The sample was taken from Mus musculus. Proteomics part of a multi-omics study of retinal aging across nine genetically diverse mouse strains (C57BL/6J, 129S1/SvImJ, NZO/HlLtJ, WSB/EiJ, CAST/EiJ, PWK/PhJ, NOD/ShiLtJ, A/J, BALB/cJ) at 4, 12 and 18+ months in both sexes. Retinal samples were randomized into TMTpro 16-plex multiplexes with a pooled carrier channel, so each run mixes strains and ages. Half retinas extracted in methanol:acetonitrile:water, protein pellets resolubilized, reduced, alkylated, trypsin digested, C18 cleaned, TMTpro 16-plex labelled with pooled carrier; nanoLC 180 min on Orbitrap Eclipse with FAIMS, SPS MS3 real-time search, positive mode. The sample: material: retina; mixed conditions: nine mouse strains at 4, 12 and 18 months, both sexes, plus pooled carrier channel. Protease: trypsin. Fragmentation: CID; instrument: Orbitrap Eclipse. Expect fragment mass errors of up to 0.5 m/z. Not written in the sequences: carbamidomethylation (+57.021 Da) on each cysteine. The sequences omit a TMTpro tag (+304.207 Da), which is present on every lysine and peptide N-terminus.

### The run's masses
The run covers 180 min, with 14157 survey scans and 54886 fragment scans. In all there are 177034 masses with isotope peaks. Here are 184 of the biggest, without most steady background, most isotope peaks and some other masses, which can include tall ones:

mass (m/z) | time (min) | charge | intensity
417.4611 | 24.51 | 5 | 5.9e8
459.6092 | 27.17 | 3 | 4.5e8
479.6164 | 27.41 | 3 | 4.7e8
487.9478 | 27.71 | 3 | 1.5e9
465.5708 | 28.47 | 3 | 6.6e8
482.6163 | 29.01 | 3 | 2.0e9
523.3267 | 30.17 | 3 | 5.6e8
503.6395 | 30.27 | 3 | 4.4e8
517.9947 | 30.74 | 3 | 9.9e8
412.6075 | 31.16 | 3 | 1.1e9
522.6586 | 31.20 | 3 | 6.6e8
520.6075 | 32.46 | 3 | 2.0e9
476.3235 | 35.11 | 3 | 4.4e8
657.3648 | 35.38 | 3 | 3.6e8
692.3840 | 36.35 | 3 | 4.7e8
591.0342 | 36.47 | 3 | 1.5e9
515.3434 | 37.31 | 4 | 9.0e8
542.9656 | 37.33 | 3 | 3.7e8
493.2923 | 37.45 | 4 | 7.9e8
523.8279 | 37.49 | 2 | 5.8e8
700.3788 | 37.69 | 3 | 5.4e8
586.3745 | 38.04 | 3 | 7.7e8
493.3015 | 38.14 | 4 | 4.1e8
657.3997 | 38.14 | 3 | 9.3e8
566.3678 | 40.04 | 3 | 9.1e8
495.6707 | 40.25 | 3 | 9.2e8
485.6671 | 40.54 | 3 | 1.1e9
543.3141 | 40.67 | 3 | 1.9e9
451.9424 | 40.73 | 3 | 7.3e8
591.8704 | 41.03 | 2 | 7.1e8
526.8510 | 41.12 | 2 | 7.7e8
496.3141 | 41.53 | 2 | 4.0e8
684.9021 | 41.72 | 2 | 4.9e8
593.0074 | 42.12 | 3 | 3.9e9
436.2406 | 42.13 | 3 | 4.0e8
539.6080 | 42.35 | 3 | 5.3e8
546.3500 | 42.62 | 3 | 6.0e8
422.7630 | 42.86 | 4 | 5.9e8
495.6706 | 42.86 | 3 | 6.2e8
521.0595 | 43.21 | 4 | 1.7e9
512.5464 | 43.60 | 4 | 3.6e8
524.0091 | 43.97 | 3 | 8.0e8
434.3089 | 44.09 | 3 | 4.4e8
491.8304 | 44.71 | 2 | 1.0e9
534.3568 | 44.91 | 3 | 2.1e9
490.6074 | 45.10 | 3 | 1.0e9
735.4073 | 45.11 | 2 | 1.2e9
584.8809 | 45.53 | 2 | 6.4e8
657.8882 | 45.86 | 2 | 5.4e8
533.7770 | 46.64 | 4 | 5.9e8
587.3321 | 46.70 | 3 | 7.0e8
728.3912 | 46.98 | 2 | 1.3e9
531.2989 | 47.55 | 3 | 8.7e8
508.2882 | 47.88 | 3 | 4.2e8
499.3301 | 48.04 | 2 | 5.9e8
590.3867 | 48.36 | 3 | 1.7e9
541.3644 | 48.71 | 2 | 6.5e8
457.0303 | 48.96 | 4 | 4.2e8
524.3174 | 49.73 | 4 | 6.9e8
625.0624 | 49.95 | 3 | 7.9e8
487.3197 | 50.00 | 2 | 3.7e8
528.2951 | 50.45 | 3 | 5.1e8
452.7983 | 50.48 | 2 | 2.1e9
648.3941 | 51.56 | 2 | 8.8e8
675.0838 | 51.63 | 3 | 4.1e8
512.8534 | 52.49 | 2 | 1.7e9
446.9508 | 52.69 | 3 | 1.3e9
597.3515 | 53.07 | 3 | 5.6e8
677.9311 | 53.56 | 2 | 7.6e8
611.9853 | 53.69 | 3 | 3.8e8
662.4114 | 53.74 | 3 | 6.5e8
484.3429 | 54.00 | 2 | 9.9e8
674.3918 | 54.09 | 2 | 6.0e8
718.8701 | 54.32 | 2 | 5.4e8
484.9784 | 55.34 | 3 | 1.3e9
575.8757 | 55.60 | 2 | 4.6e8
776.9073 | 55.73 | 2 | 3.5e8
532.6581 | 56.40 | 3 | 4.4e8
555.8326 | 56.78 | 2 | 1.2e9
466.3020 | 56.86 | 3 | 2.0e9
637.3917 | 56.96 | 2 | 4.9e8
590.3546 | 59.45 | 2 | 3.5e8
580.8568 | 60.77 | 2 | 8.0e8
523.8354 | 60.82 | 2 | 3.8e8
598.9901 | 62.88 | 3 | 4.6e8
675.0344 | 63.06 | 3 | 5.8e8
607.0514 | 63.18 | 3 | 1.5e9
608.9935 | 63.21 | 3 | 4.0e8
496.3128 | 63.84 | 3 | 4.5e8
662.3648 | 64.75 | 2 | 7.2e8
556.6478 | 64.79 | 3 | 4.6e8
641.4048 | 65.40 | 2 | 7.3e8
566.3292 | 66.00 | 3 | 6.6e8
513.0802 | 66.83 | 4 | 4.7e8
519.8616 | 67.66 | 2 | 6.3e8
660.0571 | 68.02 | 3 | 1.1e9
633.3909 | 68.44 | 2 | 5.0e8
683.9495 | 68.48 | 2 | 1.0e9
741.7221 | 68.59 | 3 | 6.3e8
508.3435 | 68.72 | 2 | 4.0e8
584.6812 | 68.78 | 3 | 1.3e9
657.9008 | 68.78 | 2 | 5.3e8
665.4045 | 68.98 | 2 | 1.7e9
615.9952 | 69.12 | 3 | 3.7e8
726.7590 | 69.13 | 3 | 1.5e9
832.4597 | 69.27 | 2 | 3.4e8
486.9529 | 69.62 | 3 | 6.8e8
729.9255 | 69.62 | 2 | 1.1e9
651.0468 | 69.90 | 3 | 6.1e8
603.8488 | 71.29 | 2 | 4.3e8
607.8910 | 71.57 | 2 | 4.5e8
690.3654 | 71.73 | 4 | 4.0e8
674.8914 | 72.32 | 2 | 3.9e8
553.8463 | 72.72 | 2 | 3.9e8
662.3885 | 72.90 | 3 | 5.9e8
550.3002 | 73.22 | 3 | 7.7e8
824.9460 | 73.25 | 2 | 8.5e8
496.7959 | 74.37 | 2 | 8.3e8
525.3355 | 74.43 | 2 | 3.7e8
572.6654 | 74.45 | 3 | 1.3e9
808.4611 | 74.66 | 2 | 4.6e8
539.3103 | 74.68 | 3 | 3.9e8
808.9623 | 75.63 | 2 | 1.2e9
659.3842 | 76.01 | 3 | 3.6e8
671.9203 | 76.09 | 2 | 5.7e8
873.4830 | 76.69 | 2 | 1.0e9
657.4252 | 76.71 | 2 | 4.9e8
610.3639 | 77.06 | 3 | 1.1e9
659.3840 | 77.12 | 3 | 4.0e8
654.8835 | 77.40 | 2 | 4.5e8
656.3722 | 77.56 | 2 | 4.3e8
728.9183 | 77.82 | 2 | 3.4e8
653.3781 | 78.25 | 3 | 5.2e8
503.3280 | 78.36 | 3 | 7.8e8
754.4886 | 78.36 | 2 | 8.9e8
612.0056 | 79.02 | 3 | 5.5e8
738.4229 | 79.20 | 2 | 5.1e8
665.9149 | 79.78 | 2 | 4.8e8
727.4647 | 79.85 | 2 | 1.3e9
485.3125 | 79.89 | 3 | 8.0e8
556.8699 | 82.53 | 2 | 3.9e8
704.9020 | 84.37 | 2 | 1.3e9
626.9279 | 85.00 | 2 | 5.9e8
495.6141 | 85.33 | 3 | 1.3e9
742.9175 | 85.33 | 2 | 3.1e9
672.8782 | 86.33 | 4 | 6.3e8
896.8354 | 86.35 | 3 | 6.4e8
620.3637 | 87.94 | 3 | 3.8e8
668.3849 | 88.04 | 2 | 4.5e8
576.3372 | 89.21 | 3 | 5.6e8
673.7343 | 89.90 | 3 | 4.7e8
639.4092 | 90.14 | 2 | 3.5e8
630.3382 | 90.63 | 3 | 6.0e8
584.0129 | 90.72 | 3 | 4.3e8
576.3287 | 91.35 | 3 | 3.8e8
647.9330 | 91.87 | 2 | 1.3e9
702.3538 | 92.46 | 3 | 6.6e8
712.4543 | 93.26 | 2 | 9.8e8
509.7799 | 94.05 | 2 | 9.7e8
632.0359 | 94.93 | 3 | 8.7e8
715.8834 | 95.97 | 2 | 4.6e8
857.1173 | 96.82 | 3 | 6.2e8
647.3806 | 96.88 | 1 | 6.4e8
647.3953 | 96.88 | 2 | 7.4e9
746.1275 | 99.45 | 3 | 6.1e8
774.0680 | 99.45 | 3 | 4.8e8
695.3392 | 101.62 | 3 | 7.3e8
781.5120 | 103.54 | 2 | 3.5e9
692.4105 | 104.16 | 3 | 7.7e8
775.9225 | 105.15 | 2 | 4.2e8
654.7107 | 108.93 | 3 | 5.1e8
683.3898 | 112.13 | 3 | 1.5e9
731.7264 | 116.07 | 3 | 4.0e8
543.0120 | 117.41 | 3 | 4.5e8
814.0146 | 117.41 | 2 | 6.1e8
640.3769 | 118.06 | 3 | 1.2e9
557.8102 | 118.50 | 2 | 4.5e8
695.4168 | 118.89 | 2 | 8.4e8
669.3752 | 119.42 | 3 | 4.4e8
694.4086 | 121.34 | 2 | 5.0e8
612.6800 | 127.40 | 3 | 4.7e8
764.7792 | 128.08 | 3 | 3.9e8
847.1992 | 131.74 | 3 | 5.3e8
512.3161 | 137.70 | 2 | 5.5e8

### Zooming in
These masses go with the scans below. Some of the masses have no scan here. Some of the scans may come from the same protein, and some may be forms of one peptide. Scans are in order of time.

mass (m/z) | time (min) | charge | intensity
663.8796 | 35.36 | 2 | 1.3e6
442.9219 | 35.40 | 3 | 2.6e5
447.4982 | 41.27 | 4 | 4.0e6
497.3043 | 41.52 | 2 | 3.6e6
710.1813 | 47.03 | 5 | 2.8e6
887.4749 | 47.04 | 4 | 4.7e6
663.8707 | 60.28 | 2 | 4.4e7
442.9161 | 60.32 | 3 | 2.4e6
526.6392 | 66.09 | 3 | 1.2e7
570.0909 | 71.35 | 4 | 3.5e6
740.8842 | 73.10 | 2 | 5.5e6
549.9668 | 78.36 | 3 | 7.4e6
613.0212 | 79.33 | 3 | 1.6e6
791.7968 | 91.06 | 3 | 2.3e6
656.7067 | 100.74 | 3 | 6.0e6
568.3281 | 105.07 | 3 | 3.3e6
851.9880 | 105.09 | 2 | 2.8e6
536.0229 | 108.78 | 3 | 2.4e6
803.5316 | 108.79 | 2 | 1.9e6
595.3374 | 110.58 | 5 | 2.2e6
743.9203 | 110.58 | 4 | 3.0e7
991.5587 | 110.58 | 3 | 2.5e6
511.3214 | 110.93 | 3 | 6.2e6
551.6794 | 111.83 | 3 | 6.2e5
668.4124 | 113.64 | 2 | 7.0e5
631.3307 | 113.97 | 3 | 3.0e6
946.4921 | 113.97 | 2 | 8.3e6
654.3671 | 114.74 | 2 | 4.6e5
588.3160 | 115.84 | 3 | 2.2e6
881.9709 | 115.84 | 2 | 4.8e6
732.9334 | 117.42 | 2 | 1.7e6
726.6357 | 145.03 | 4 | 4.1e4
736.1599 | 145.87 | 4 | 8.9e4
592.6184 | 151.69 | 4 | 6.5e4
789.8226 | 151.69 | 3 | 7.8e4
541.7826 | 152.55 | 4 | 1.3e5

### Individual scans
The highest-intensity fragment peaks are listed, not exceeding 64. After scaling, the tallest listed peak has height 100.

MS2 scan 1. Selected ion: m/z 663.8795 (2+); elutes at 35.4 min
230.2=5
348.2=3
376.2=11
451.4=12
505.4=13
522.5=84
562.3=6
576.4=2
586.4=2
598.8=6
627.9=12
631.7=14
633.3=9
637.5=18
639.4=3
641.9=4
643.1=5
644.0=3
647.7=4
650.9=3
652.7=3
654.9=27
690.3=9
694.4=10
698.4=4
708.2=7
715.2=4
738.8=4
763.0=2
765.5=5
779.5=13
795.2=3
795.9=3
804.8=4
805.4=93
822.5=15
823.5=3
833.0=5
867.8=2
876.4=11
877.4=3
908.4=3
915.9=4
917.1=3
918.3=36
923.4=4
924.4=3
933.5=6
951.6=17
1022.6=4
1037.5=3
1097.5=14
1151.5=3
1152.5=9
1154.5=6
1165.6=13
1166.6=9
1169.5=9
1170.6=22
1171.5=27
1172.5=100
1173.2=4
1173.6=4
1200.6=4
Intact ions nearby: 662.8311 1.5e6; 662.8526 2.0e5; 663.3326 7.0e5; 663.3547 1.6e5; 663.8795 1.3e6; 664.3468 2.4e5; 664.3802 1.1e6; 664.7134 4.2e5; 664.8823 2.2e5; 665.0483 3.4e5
Top candidate: AEGAGDAK 0.99
Source protein: Non-histone chromosomal protein HMG-17 (Hmgn2, P09602)
Ions assigned:
451.4 → y1 +K
522.5 → y2 +A
637.5 → y3 +D
694.4 → y4 +G
765.5 → y5 +A
822.5 → y6 +G
951.6 → y7 +E
376.2 → b1 +A
505.4 → b2 +E
562.3 → b3 +G
633.3 → b4 +A
690.3 → b5 +G
805.4 → b6 +D
876.4 → b7 +A
933.5 → y7-H2O
348.2 → a1
654.9 → p-H2O++
823.5 → y6 M+1
877.4 → b7 M+1

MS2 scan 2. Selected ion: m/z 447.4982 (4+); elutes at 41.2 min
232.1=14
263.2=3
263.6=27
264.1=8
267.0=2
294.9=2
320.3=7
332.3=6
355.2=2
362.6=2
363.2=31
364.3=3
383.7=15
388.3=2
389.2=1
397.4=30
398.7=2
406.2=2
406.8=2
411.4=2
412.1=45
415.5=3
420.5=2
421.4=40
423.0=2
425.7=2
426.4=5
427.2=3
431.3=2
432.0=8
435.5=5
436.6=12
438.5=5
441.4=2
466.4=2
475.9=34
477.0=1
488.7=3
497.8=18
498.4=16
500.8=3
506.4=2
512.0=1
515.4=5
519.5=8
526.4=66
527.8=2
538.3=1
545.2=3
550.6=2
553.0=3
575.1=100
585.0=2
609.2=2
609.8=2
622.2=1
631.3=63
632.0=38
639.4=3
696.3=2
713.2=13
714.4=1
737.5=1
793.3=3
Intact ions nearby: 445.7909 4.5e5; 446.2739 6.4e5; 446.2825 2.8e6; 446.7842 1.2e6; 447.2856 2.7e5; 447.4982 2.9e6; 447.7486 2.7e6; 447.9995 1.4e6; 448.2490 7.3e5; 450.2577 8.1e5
Top candidate: RPHTPTPGIYMGR 0.99
Source protein: Transformer-2 protein homolog beta (Tra2b, P62996)
Ions assigned:
232.1 → y2 +GR
363.2 → y3 +M
526.4 → y4 +Y
263.6 → y4++
639.4 → y5 +I
696.3 → y6 +G
793.3 → y7 +P
397.4 → y7++
497.8 → b6++
575.1 → b8++ +PG
383.7 → b8+++
631.3 → b9++ +I
421.4 → b9+++
713.2 → b10++ +Y
475.9 → b10+++
519.5 → b11+++ +M
364.3 → y3 M+1

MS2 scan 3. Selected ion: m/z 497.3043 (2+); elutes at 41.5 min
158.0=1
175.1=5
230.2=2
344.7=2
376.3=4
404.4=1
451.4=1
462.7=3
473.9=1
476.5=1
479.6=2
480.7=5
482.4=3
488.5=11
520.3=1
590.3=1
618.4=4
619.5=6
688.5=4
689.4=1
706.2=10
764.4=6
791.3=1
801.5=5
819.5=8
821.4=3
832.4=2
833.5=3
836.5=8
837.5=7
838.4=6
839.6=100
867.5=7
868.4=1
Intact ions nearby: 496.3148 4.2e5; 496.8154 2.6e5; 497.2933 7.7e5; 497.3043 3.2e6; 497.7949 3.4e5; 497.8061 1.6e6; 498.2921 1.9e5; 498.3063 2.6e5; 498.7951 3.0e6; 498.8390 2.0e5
Top candidate: AGSVSLR 0.98
Source protein: Spectrin alpha chain, non-erythrocytic 1 (Sptan1, P16546)
Ions assigned:
175.1 → y1 +R
618.4 → y6
376.3 → b1 +A
520.3 → b3 +GS
619.5 → b4 +V
706.2 → b5 +S
819.5 → b6 +L
688.5 → b5-H2O
801.5 → b6-H2O
488.5 → p-H2O++
689.4 → b5-H2O M+1

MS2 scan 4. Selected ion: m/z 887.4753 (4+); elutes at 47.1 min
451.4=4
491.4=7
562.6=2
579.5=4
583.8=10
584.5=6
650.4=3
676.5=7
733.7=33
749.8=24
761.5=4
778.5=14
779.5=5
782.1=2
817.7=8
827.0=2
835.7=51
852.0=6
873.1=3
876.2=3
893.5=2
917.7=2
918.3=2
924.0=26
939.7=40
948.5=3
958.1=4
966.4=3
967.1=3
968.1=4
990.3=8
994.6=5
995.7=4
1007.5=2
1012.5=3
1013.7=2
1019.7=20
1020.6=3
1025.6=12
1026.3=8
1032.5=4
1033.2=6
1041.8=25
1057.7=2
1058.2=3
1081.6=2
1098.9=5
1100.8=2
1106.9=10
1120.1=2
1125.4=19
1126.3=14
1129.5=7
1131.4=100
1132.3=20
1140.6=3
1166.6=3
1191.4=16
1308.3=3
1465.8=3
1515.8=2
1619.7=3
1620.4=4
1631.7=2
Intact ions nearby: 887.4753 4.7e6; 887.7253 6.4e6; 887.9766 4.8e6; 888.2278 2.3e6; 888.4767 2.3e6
Top candidate: ADAGKDANNPAEN(+0.98)GDAKTDQAQK 0.98
Source protein: Non-histone chromosomal protein HMG-17 (Hmgn2, P09602)
Ions assigned:
451.4 → y1 +K
579.5 → y2 +Q
650.4 → y3 +A
778.5 → y4 +Q
893.5 → y5 +D
994.6 → y6 +T
749.8 → y8++ +AK
835.7 → y10++ +GD
1041.8 → y14++
1191.4 → y17++ +ANN
1019.7 → y21+++
491.4 → b2 +AD
1166.6 → b6
583.8 → b6++
676.5 → b8++ +AN
1465.8 → b9 +N
733.7 → b9++
782.1 → b10++ +P
817.7 → b11++ +A
939.7 → b13++ +EN(+0.98)
968.1 → b14++ +G
1025.6 → b15++ +D
924.0 → b19+++
761.5 → y4-NH3
779.5 → y4 M+1

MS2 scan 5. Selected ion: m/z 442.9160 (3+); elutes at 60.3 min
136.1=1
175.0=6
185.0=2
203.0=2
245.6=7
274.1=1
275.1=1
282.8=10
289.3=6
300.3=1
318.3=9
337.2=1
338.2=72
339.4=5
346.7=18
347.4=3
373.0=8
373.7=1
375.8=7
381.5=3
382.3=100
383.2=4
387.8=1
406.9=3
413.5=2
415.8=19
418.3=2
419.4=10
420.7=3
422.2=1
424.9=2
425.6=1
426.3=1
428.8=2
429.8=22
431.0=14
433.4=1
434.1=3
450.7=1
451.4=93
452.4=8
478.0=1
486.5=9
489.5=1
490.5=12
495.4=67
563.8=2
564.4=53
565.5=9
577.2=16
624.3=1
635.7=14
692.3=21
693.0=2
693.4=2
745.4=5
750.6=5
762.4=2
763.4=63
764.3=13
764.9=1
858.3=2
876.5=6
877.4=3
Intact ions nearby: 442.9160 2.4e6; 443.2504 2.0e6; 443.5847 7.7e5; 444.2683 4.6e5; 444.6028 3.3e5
Top candidate: GGASDALLYR 0.99
Source protein: Cytochrome c oxidase subunit 7A2, mitochondrial (Cox7a2, P48771)
Ions assigned:
175.0 → y1 +R
338.2 → y2 +Y
451.4 → y3 +L
564.4 → y4 +L
282.8 → y4++
318.3 → y5++ +A
750.6 → y6 +D
375.8 → y6++
490.5 → b3 +GGA
692.3 → b5 +SD
346.7 → b5++
763.4 → b6 +A
382.3 → b6++
876.5 → b7 +L
495.4 → b8++ +L
745.4 → b6-H2O
429.8 → b7-H2O++
486.5 → b8-H2O++
419.4 → y7++ or b2
577.2 → b9++ or b4
452.4 → y3 M+1
565.5 → y4 M+1
764.3 → b6 M+1
877.4 → b7 M+1

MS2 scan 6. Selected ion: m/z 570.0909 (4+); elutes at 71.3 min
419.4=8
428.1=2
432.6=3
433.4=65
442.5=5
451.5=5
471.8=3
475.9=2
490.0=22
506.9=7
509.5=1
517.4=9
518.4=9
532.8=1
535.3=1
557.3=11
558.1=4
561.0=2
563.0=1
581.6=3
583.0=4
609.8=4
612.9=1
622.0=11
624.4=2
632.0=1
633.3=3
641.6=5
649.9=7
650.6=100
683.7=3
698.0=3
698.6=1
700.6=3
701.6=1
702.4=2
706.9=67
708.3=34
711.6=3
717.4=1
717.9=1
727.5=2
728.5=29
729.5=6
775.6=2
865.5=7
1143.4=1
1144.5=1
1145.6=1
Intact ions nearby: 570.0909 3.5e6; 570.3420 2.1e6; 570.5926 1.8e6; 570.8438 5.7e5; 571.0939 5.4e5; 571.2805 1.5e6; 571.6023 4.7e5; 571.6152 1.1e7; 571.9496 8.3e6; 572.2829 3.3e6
Top candidate: LYFHIGETEKK 0.99
Source protein: Transmembrane emp24 domain-containing protein 9 (Tmed9, Q99KF1)
Ions assigned:
451.5 → y1 +K
442.5 → y2++ +K
506.9 → y3++ +E
557.3 → y4++ +T
622.0 → y5++ +E
650.6 → y6++ +G
706.9 → y7++ +I
775.6 → y8++ +H
517.4 → y8+++
581.6 → b2 +LY
728.5 → b3 +F
865.5 → b4 +H
490.0 → b5++ +I
583.0 → b7++ +GE
641.6 → y6-H2O++
624.4 → b8-H2O++
700.6 → a3
433.4 → b4++ or y1-H2O
729.5 → b3 M+1

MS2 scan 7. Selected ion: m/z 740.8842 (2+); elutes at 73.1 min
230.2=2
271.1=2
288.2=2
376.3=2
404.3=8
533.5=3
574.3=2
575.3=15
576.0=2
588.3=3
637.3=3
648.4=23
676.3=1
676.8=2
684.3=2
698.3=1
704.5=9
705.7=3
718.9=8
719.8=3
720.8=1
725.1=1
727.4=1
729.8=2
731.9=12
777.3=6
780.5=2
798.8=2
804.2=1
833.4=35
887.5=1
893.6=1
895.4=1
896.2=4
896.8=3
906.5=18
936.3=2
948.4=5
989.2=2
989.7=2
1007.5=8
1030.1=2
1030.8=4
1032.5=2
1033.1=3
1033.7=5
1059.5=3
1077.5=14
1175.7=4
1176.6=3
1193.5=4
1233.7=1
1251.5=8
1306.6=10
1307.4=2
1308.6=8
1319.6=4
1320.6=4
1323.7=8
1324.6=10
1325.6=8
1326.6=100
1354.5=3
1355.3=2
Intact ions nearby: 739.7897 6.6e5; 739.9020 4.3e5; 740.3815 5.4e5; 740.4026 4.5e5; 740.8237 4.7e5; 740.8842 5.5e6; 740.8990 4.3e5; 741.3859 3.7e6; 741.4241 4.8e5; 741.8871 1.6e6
Top candidate: VEDEETWIR 0.99
Source protein: Spectrin alpha chain, non-erythrocytic 1 (Sptan1, P16546)
Ions assigned:
288.2 → y2 +IR
575.3 → y4 +TW
704.5 → y5 +E
833.4 → y6 +E
948.4 → y7 +D
1077.5 → y8 +E
404.3 → b1 +V
533.5 → b2 +E
648.4 → b3 +D
777.3 → b4 +E
906.5 → b5 +E
1007.5 → b6 +T
1193.5 → b7 +W
1306.6 → b8 +I
1059.5 → y8-H2O
1175.7 → b7-H2O
376.3 → a1
731.9 → p-H2O++
705.7 → y5 M+1
1307.4 → b8 M+1

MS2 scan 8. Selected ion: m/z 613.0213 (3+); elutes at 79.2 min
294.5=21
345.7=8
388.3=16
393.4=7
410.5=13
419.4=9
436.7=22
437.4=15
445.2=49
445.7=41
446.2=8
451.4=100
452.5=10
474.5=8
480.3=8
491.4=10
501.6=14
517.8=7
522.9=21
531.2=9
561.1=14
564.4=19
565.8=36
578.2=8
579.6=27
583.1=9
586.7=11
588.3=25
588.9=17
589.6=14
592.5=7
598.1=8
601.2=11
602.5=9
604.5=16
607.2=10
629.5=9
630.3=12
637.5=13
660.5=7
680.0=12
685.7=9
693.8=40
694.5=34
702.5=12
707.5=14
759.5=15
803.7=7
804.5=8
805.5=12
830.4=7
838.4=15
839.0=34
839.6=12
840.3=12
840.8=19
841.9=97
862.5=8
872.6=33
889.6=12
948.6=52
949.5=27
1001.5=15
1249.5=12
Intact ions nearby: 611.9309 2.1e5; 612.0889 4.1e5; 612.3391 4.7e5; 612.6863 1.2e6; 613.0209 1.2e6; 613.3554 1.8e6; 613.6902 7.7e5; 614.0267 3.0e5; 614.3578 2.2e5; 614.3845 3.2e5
Top candidate: CLELQPNNLK 0.99
Source protein: PEX5-related protein (Pex5l, Q8C437)
Ions assigned:
451.4 → y1 +K
564.4 → y2 +L
889.6 → y5 +PNN
445.2 → y5++
565.8 → y7++ +LQ
630.3 → y8++ +E
578.2 → b2 +CL
707.5 → b3 +E
948.6 → b5 +LQ
637.5 → b8++ +PNN
693.8 → b9++ +L
660.5 → y3-H2O
437.4 → a1
607.2 → p-H2O+++
452.5 → y1 M+1
949.5 → b5 M+1

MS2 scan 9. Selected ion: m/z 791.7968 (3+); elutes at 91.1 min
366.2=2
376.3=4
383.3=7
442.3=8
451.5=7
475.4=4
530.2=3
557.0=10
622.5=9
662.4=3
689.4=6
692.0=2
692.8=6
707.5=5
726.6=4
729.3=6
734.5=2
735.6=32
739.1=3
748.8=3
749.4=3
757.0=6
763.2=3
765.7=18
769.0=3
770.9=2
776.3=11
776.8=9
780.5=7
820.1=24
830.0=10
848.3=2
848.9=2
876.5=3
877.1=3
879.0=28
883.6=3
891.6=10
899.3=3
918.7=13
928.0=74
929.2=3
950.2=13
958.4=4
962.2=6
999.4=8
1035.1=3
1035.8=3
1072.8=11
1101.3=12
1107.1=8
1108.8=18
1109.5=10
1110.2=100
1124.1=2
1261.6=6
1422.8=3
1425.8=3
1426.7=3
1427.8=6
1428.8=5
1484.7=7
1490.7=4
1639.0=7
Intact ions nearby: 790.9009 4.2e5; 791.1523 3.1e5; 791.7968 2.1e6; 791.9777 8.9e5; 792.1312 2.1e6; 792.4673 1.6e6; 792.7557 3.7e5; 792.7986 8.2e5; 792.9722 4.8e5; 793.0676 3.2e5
Top candidate: AVFIPAGWDNDKK 0.99
Source protein: Cytoplasmic dynein 1 light intermediate chain 1 (Dync1li1, Q8R1Q8)
Ions assigned:
451.5 → y1 +K
883.6 → y2 +K
442.3 → y2++
557.0 → y4++ +ND
1639.0 → y9
820.1 → y9++
950.2 → y11++ +FI
376.3 → b1 +A
475.4 → b2 +V
622.5 → b3 +F
735.6 → b4 +I
1261.6 → b9
962.2 → b12++ +NDK

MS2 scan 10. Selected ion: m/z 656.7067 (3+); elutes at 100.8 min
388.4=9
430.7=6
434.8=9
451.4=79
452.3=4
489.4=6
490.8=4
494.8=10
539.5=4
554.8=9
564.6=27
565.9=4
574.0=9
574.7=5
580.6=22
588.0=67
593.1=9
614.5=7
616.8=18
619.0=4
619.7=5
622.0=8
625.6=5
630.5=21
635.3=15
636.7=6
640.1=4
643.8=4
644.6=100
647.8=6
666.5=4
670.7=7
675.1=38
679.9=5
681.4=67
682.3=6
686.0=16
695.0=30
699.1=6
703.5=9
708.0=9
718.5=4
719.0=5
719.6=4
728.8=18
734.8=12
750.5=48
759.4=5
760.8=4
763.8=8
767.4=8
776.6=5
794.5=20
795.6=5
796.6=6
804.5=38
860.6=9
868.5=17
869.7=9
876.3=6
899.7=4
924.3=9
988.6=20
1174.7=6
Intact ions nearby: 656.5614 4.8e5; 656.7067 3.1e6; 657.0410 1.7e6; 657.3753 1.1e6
Top candidate: ANELQQWITEK 0.99
Source protein: Spectrin alpha chain, non-erythrocytic 1 (Sptan1, P16546)
Ions assigned:
451.4 → y1 +K
580.6 → y2 +E
681.4 → y3 +T
794.5 → y4 +I
490.8 → y5++ +W
554.8 → y6++ +Q
619.0 → y7++ +Q
675.1 → y8++ +L
860.6 → b5
988.6 → b6 +Q
494.8 → b6++
1174.7 → b7 +W
588.0 → b7++
644.6 → b8++ +I
695.0 → b9++ +T
759.4 → b10++ +E
776.6 → y4-H2O
635.3 → b8-H2O++
686.0 → b9-H2O++
750.5 → b10-H2O++
452.3 → y1 M+1
682.3 → y3 M+1
795.6 → y4 M+1

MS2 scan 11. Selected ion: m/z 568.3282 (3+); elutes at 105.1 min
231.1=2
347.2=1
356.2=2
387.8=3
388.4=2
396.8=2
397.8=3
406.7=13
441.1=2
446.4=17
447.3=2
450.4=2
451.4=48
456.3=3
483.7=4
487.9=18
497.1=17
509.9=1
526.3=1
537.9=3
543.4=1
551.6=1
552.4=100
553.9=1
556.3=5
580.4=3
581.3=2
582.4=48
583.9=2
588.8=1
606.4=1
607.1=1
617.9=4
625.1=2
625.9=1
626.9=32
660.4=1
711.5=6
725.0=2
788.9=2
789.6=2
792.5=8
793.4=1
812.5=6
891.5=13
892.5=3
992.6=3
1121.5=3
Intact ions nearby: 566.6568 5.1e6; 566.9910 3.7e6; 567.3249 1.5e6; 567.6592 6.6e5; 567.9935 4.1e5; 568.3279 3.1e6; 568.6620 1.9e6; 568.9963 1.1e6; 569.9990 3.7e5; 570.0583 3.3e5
Top candidate: LTSWVTEMK 0.99
Source protein: Spectrin alpha chain, non-erythrocytic 1 (Sptan1, P16546)
Ions assigned:
451.4 → y1 +K
582.4 → y2 +M
711.5 → y3 +E
812.5 → y4 +T
406.7 → y4++
456.3 → y5++ +V
606.4 → b3 +LTS
792.5 → b4 +W
396.8 → b4++
891.5 → b5 +V
446.4 → b5++
992.6 → b6 +T
497.1 → b6++
1121.5 → b7 +E
626.9 → b8++ +M
397.8 → y4-H2O++
583.9 → y7-H2O++
387.8 → b4-H2O++
487.9 → b6-H2O++
552.4 → b7-H2O++
617.9 → b8-H2O++
793.4 → b4 M+1
892.5 → b5 M+1

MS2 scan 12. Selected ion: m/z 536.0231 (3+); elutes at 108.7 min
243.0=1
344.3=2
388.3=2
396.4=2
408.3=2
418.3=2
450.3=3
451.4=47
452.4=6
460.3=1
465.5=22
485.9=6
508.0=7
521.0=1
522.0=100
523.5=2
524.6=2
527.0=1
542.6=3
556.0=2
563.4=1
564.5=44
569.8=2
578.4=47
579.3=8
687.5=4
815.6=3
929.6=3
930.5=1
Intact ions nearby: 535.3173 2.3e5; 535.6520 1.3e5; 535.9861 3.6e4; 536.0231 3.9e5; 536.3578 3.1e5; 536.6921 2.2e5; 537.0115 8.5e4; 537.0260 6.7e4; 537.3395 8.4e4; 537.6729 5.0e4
Top candidate: LIGVQNLLK 0.99
Source protein: Spectrin alpha chain, non-erythrocytic 1 (Sptan1, P16546)
Ions assigned:
451.4 → y1 +K
564.5 → y2 +L
418.3 → b1 +L
687.5 → b4 +IGV
815.6 → b5 +Q
929.6 → b6 +N
465.5 → b6++
522.0 → b7++ +L
578.4 → b8++ +L
452.4 → y1 M+1
930.5 → b6 M+1

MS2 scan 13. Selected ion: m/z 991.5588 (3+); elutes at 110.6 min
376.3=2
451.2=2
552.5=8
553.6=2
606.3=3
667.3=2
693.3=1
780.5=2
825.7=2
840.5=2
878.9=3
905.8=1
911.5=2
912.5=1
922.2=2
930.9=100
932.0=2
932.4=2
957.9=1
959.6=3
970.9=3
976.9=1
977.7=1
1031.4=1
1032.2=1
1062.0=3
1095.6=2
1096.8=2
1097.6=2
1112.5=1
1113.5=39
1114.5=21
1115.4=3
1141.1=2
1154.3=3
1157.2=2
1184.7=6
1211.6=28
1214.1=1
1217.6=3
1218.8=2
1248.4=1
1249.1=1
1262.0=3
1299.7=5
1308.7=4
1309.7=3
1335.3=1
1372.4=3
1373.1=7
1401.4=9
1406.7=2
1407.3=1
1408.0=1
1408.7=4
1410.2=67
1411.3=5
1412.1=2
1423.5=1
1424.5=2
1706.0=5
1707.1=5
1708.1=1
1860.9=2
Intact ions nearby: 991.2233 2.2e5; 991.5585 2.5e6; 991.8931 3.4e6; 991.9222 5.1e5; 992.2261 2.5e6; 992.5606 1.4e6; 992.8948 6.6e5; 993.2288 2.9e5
Top candidate: ATESFASDPILYRPVAVALDTK 0.99
Source protein: Pyruvate kinase PKM (Pkm, P52480)
Ions assigned:
552.5 → y2 +TK
1217.6 → y9
930.9 → y14++
1141.1 → y18++
1299.7 → y21++ +TES
606.3 → b3 +ATE
840.5 → b5 +SF
1113.5 → b8 +ASD
1211.6 → b20++
1262.0 → b21++ +T
932.4 → y6-H2O
1095.6 → b8-H2O
553.6 → y2 M+1
1096.8 → b8-H2O M+1
1114.5 → b8 M+1
1218.8 → y9 M+1

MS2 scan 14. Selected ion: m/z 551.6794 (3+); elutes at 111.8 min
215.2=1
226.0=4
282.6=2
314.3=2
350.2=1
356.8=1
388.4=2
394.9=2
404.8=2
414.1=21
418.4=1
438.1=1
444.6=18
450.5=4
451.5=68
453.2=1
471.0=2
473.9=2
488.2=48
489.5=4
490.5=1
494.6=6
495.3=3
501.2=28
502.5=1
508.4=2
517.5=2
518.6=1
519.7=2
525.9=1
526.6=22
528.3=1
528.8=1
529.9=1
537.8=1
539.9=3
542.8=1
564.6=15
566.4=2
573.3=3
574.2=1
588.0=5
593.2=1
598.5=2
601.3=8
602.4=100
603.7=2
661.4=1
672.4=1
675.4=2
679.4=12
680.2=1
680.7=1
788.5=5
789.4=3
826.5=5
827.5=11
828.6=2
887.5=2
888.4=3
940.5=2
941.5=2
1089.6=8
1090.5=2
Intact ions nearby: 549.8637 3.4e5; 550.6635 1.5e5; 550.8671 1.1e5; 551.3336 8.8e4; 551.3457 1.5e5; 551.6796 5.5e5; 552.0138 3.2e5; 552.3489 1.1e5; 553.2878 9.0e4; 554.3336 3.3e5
Top candidate: IALPQFDIK 0.99
Source protein: Glycine receptor subunit beta (Glrb, P48168)
Ions assigned:
451.5 → y1 +K
679.4 → y3 +DI
826.5 → y4 +F
526.6 → y6++ +PQ
602.4 → b3 +IAL
827.5 → b5 +PQ
488.2 → b6++ +F
1089.6 → b7 +D
404.8 → y4-H2O++
414.1 → b5++ or y4++
828.6 → b5 M+1
1090.5 → b7 M+1

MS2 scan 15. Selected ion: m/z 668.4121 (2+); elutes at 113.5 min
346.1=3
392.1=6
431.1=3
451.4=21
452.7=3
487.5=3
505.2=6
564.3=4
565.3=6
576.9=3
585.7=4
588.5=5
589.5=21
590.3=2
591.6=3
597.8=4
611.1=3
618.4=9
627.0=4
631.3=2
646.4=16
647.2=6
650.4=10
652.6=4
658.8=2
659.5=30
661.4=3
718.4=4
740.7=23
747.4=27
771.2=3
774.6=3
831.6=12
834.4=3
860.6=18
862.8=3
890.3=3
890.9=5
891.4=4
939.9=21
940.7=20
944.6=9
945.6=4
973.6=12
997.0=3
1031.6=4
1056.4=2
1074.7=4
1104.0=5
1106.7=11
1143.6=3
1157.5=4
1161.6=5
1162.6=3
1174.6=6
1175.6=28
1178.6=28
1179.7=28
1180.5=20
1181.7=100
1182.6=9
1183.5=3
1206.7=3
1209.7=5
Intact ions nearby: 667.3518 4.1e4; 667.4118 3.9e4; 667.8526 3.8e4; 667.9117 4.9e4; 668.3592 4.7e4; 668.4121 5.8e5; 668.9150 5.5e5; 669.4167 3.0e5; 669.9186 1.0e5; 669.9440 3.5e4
Top candidate: SILELITSR 0.99
Source protein: Annexin A6 (Anxa6, P14824)
Ions assigned:
589.5 → y5
718.4 → y6 +E
831.6 → y7 +L
944.6 → y8 +I
392.1 → b1 +S
505.2 → b2 +I
618.4 → b3 +L
747.4 → b4 +E
860.6 → b5 +L
973.6 → b6 +I
1074.7 → b7 +T
1161.6 → b8 +S
1143.6 → b8-H2O
659.5 → p-H2O++
945.6 → y8 M+1
1162.6 → b8 M+1

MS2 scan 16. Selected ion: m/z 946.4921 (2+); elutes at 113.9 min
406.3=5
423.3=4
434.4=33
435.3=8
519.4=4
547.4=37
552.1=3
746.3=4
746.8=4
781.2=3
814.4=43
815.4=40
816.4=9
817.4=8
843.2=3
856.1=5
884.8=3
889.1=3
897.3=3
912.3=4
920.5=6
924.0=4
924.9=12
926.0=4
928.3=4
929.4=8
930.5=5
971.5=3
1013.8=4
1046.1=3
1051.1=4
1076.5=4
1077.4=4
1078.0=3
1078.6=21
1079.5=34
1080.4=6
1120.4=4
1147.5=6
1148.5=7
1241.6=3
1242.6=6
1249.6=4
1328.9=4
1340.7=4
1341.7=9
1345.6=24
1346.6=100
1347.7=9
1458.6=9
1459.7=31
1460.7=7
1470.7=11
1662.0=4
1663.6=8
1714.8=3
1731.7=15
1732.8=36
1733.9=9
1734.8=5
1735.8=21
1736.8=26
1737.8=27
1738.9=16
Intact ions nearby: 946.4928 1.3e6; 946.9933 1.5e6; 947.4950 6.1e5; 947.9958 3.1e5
Top candidate: ELPTAFDYVEFTR 0.99
Source protein: Spectrin alpha chain, non-erythrocytic 1 (Sptan1, P16546)
Ions assigned:
423.3 → y3 +FTR
552.1 → y4 +E
814.4 → y6 +YV
929.4 → y7 +D
1076.5 → y8 +F
1147.5 → y9 +A
1345.6 → y11 +PT
1458.6 → y12 +L
434.4 → b1 +E
547.4 → b2 +L
1078.6 → b7
1241.6 → b8 +Y
1340.7 → b9 +V
912.3 → y7-NH3
519.4 → a2
435.3 → b1 M+1
930.5 → y7 M+1

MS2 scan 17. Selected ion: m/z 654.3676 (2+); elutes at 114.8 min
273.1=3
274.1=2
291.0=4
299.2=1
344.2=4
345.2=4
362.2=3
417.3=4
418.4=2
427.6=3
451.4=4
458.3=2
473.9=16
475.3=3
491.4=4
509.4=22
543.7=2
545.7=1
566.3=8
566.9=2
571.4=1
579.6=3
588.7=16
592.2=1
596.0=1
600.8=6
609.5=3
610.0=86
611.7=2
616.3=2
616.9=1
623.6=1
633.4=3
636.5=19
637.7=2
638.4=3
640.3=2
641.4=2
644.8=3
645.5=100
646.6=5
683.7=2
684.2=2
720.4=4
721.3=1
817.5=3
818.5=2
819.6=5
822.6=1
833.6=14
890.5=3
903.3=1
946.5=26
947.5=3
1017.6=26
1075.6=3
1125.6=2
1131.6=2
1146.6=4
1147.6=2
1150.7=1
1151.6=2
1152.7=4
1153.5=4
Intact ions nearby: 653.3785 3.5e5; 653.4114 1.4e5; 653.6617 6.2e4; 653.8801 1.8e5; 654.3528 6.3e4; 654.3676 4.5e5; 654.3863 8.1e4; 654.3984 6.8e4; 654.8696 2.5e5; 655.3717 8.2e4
Top candidate: WTQLLANSA 0.99
Source protein: Spectrin alpha chain, non-erythrocytic 1 (Sptan1, P16546)
Ions assigned:
291.0 → y3 +NSA
362.2 → y4 +A
475.3 → y5 +L
817.5 → y8 +TQL
491.4 → b1 +W
720.4 → b3 +TQ
833.6 → b4 +L
946.5 → b5 +L
1017.6 → b6 +A
273.1 → y3-H2O
344.2 → y4-H2O
345.2 → y4-NH3
645.5 → p-H2O++
721.3 → b3 M+1
818.5 → y8 M+1
947.5 → b5 M+1

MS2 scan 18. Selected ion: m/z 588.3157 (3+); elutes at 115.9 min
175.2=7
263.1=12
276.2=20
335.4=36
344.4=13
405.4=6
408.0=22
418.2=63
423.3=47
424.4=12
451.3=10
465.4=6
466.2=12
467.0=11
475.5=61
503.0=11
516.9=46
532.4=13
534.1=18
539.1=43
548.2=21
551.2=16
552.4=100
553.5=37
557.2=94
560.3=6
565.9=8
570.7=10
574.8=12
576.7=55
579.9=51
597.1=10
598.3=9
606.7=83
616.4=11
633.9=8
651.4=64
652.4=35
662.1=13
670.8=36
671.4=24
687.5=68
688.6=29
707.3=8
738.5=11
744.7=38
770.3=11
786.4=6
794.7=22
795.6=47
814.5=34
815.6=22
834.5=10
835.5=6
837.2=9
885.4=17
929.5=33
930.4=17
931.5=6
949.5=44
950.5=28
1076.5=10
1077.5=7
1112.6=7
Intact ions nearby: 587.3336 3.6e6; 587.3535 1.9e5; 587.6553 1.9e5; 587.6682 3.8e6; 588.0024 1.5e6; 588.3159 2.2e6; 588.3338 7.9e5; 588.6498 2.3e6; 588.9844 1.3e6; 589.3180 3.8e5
Compared with scan 16, this peptide measures about 129.04 Da lighter. Recurring here: that scan's y3, y4, y6, y7 and y8. Shifted by that mass: that scan's b7 to 949.5 (b6 here), b8 to 1112.6 (b7 here).
Top candidate: LPTAFDYVEFTR 0.99
Source protein: Spectrin alpha chain, non-erythrocytic 1 (Sptan1, P16546)
Ions assigned:
175.2 → y1 +R
276.2 → y2 +T
423.3 → y3 +F
552.4 → y4 +E
651.4 → y5 +V
814.5 → y6 +Y
408.0 → y6++
929.5 → y7 +D
465.4 → y7++
1076.5 → y8 +F
539.1 → y8++
616.4 → b3 +LPT
687.5 → b4 +A
344.4 → b4++
834.5 → b5 +F
949.5 → b6 +D
475.5 → b6++
1112.6 → b7 +Y
557.2 → b7++
606.7 → b8++ +V
670.8 → b9++ +E
744.7 → b10++ +F
405.4 → y3-H2O
662.1 → b9-H2O++
424.4 → y3 M+1
553.5 → y4 M+1
652.4 → y5 M+1
688.6 → b4 M+1
815.6 → y6 M+1
835.5 → b5 M+1
930.4 → y7 M+1
950.5 → b6 M+1
1077.5 → y8 M+1

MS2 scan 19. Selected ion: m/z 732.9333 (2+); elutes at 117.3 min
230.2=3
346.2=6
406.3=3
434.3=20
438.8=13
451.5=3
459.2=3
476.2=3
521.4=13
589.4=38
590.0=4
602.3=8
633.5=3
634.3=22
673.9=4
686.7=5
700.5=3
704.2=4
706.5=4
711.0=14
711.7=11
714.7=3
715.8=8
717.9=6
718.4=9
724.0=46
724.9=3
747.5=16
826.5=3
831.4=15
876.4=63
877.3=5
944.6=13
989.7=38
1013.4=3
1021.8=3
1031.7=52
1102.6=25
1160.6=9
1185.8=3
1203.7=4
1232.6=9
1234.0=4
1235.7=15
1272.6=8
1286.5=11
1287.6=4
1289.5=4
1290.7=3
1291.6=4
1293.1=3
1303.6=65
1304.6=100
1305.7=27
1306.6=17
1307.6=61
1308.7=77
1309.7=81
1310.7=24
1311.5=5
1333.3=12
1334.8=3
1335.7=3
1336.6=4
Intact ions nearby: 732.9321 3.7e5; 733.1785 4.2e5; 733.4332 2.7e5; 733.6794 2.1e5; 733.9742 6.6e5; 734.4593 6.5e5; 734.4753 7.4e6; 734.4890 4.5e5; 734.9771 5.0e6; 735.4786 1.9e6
Relative to scan 15, this peptide measures about 129.04 Da heavier. Shared peaks include that scan's y5, y6, y7 and y8. Shifted by that mass: that scan's b1 to 521.4 (b2 here), b2 to 634.3 (b3 here), b3 to 747.5 (b4 here), b4 to 876.4 (b5 here), b5 to 989.7 (b6 here).
Top candidate: ESILELITSR 0.99
Source protein: Annexin A6 (Anxa6, P14824)
Ions assigned:
476.2 → y4
589.4 → y5 +L
718.4 → y6 +E
831.4 → y7 +L
944.6 → y8 +I
1031.7 → y9 +S
434.3 → b1 +E
521.4 → b2 +S
634.3 → b3 +I
747.5 → b4 +L
876.4 → b5 +E
989.7 → b6 +L
1102.6 → b7 +I
1203.7 → b8 +T
346.2 → y3-NH3
459.2 → y4-NH3
700.5 → y6-H2O
1185.8 → b8-H2O
1272.6 → b9-H2O
406.3 → a1
724.0 → p-H2O++
877.3 → b5 M+1

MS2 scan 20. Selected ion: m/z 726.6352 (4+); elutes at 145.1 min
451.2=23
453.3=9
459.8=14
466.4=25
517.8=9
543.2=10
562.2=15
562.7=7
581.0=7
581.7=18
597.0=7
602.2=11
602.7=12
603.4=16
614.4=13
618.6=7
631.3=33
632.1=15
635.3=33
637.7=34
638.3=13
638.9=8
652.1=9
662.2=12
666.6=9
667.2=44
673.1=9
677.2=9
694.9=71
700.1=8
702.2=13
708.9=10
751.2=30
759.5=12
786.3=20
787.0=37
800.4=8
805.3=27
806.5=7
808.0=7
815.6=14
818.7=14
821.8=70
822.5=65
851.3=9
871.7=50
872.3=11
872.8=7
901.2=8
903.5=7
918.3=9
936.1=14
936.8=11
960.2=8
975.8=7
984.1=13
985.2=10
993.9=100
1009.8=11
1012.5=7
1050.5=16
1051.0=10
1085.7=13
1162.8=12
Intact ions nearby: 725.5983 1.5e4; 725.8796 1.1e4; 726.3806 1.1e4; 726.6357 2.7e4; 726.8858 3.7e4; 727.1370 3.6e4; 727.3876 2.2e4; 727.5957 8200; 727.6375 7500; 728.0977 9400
Top candidate: GSLDQLDEVAALIAATVHDVDHPGR 0.99
Source protein: High affinity cAMP-specific and IBMX-insensitive 3',5'-cyclic phosphodiesterase 8B (Pde8b, E9Q4S1)
Ions assigned:
466.4 → y4
637.7 → y12++
694.9 → y13++ +I
751.2 → y14++ +L
786.3 → y15++ +A
821.8 → y16++ +A
871.7 → y17++ +V
936.1 → y18++ +E
993.9 → y19++ +D
562.2 → b3 +GSL
805.3 → b5 +DQ
815.6 → b13++
851.3 → b14++ +A

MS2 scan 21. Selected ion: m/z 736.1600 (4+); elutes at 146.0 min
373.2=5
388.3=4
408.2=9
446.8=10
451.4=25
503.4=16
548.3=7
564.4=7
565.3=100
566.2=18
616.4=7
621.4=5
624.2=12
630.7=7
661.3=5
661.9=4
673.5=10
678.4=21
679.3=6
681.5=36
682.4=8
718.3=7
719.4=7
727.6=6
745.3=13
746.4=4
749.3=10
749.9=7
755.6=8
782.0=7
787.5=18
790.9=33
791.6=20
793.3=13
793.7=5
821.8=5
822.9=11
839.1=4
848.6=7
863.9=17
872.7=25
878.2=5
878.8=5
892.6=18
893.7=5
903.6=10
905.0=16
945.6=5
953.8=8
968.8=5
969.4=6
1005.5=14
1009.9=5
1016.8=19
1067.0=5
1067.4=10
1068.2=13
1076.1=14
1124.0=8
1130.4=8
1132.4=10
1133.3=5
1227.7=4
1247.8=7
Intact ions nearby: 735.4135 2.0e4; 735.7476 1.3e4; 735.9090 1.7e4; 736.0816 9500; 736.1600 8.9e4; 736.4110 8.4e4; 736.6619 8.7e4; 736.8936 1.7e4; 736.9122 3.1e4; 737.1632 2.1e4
Top candidate: IVVEFLQNNPDAVYEDLINK 0.99
Source protein: DNA (cytosine-5)-methyltransferase 1 (Dnmt1, P13864)
Ions assigned:
451.4 → y1 +K
565.3 → y2 +N
678.4 → y3 +I
791.6 → y4 +L
790.9 → y11++
905.0 → y13++ +NN
616.4 → b3 +IVV
745.3 → b4 +E
892.6 → b5 +F
1005.5 → b6 +L
503.4 → b6++
1247.8 → b8 +QN
681.5 → b9++ +N
787.5 → b11++ +PD
822.9 → b12++ +A
872.7 → b13++ +V
953.8 → b14++ +Y
1076.1 → b16++ +ED
1132.4 → b17++ +L
548.3 → y2-NH3
661.3 → y3-NH3
1067.0 → b16-H2O++
566.2 → y2 M+1
679.3 → y3 M+1
746.4 → b4 M+1
893.7 → b5 M+1

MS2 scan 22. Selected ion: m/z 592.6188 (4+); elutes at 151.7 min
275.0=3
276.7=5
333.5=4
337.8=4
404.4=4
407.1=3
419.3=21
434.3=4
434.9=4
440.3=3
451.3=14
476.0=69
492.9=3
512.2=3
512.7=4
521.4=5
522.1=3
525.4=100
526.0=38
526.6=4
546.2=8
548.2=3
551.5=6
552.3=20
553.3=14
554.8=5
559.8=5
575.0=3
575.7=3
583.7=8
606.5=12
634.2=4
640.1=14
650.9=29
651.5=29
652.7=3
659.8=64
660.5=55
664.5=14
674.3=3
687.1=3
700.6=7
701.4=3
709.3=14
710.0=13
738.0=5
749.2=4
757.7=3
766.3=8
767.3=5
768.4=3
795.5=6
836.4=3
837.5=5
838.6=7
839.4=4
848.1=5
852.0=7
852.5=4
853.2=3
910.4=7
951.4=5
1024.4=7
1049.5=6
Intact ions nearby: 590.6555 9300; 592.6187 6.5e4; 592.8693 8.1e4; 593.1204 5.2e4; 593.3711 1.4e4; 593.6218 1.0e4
Top candidate: GALQYLVPILTQTLTK 0.99
Source protein: Importin subunit beta-1 (Kpnb1, P70168)
Ions assigned:
451.3 → y1 +K
552.3 → y2 +T
659.8 → y9++
709.3 → y10++ +V
546.2 → b3 +GAL
674.3 → b4 +Q
837.5 → b5 +Y
419.3 → b5++
476.0 → b6++ +L
1049.5 → b7 +V
525.4 → b7++
650.9 → y9-H2O++
766.3 → y4 or y11++

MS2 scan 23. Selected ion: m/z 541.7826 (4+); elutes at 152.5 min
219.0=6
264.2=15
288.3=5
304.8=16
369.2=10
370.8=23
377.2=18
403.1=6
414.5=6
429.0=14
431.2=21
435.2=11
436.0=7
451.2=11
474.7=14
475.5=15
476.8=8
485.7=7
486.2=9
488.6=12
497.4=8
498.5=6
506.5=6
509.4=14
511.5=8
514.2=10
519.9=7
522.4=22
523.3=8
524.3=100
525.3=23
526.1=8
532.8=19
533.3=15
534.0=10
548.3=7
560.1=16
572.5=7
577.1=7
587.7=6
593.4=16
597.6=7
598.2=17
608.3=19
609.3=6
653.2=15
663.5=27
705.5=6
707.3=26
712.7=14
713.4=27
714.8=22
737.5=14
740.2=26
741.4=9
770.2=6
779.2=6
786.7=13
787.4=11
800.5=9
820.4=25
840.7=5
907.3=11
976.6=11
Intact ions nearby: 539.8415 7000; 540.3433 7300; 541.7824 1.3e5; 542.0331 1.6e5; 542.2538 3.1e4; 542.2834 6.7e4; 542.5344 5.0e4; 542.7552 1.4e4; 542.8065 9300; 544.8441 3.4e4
Top candidate: FGVEQDVDMVFASFIR 0.99
Source protein: Pyruvate kinase PKM (Pkm, P52480)
Ions assigned:
288.3 → y2 +IR
435.2 → y3 +F
522.4 → y4 +S
593.4 → y5 +A
370.8 → y6++ +F
486.2 → y8++ +MV
714.8 → y12++
779.2 → y13++ +E
509.4 → b2 +FG
608.3 → b3 +V
737.5 → b4 +E
598.2 → b8++
663.5 → b9++ +M
786.7 → b11++ +VF
476.8 → y8-H2O++
705.5 → y12-H2O++
523.3 → y4 M+1
609.3 → b3 M+1

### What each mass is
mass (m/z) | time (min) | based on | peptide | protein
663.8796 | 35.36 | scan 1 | AEGAGDAK | Hmgn2
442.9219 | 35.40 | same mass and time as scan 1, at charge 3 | AEGAGDAK | Hmgn2
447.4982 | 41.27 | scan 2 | RPHTPTPGIYMGR | Tra2b
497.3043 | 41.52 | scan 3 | AGSVSLR | Sptan1
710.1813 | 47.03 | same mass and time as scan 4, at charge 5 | ADAGKDANNPAEN(+0.98)GDAKTDQAQK | Hmgn2
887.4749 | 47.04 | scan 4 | ADAGKDANNPAEN(+0.98)GDAKTDQAQK | Hmgn2
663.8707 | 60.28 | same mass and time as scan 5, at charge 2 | GGASDALLYR | Cox7a2
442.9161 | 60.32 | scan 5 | GGASDALLYR | Cox7a2
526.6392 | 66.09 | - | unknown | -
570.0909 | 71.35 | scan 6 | LYFHIGETEKK | Tmed9
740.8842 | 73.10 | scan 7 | VEDEETWIR | Sptan1
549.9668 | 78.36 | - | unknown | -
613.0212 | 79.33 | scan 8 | CLELQPNNLK | Pex5l
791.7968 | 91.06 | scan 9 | AVFIPAGWDNDKK | Dync1li1
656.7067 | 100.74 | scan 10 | ANELQQWITEK | Sptan1
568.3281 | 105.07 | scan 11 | LTSWVTEMK | Sptan1
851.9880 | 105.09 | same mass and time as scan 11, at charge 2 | LTSWVTEMK | Sptan1
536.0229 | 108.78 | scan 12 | LIGVQNLLK | Sptan1
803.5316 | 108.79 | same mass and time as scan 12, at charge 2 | LIGVQNLLK | Sptan1
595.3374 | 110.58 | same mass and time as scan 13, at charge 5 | ATESFASDPILYRPVAVALDTK | Pkm
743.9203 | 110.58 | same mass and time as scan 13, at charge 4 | ATESFASDPILYRPVAVALDTK | Pkm
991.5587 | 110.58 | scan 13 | ATESFASDPILYRPVAVALDTK | Pkm
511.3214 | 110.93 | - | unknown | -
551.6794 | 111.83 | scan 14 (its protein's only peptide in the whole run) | IALPQFDIK | Glrb (rests on one peptide)
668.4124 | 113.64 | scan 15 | SILELITSR | Anxa6
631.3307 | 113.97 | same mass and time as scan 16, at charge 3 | ELPTAFDYVEFTR | Sptan1
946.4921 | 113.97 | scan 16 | ELPTAFDYVEFTR | Sptan1
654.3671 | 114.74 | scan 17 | WTQLLANSA | Sptan1
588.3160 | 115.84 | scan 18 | LPTAFDYVEFTR | Sptan1
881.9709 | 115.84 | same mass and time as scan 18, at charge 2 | LPTAFDYVEFTR | Sptan1
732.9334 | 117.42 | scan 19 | ESILELITSR | Anxa6
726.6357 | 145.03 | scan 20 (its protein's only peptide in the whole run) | GSLDQLDEVAALIAATVHDVDHPGR | Pde8b (rests on one peptide)
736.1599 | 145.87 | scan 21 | IVVEFLQNNPDAVYEDLINK | Dnmt1
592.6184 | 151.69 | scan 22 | GALQYLVPILTQTLTK | Kpnb1
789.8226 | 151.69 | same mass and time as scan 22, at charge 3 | GALQYLVPILTQTLTK | Kpnb1
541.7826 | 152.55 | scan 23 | FGVEQDVDMVFASFIR | Pkm

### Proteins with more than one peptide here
- Scans 1 and 4: 2 peptides of Non-histone chromosomal protein HMG-17 (Hmgn2, P09602). These scans cover residues 60-90 of its 90 residues.
- Scans 3, 7, 10, 11, 12, 16, 17 and 18: 8 peptides of Spectrin alpha chain, non-erythrocytic 1 (Sptan1, P16546). These scans cover residues 373-381, 793-801, 816-824, 1059-1065, 1100-1110, 2065-2073 and 2455-2467 of its 2472 residues.
- Scans 13 and 23: 2 peptides of Pyruvate kinase PKM (Pkm, P52480). These scans cover residues 94-115 and 231-246 of its 531 residues.
- Scans 15 and 19: 2 peptides of Annexin A6 (Anxa6, P14824). These scans cover residues 41-50 of its 673 residues.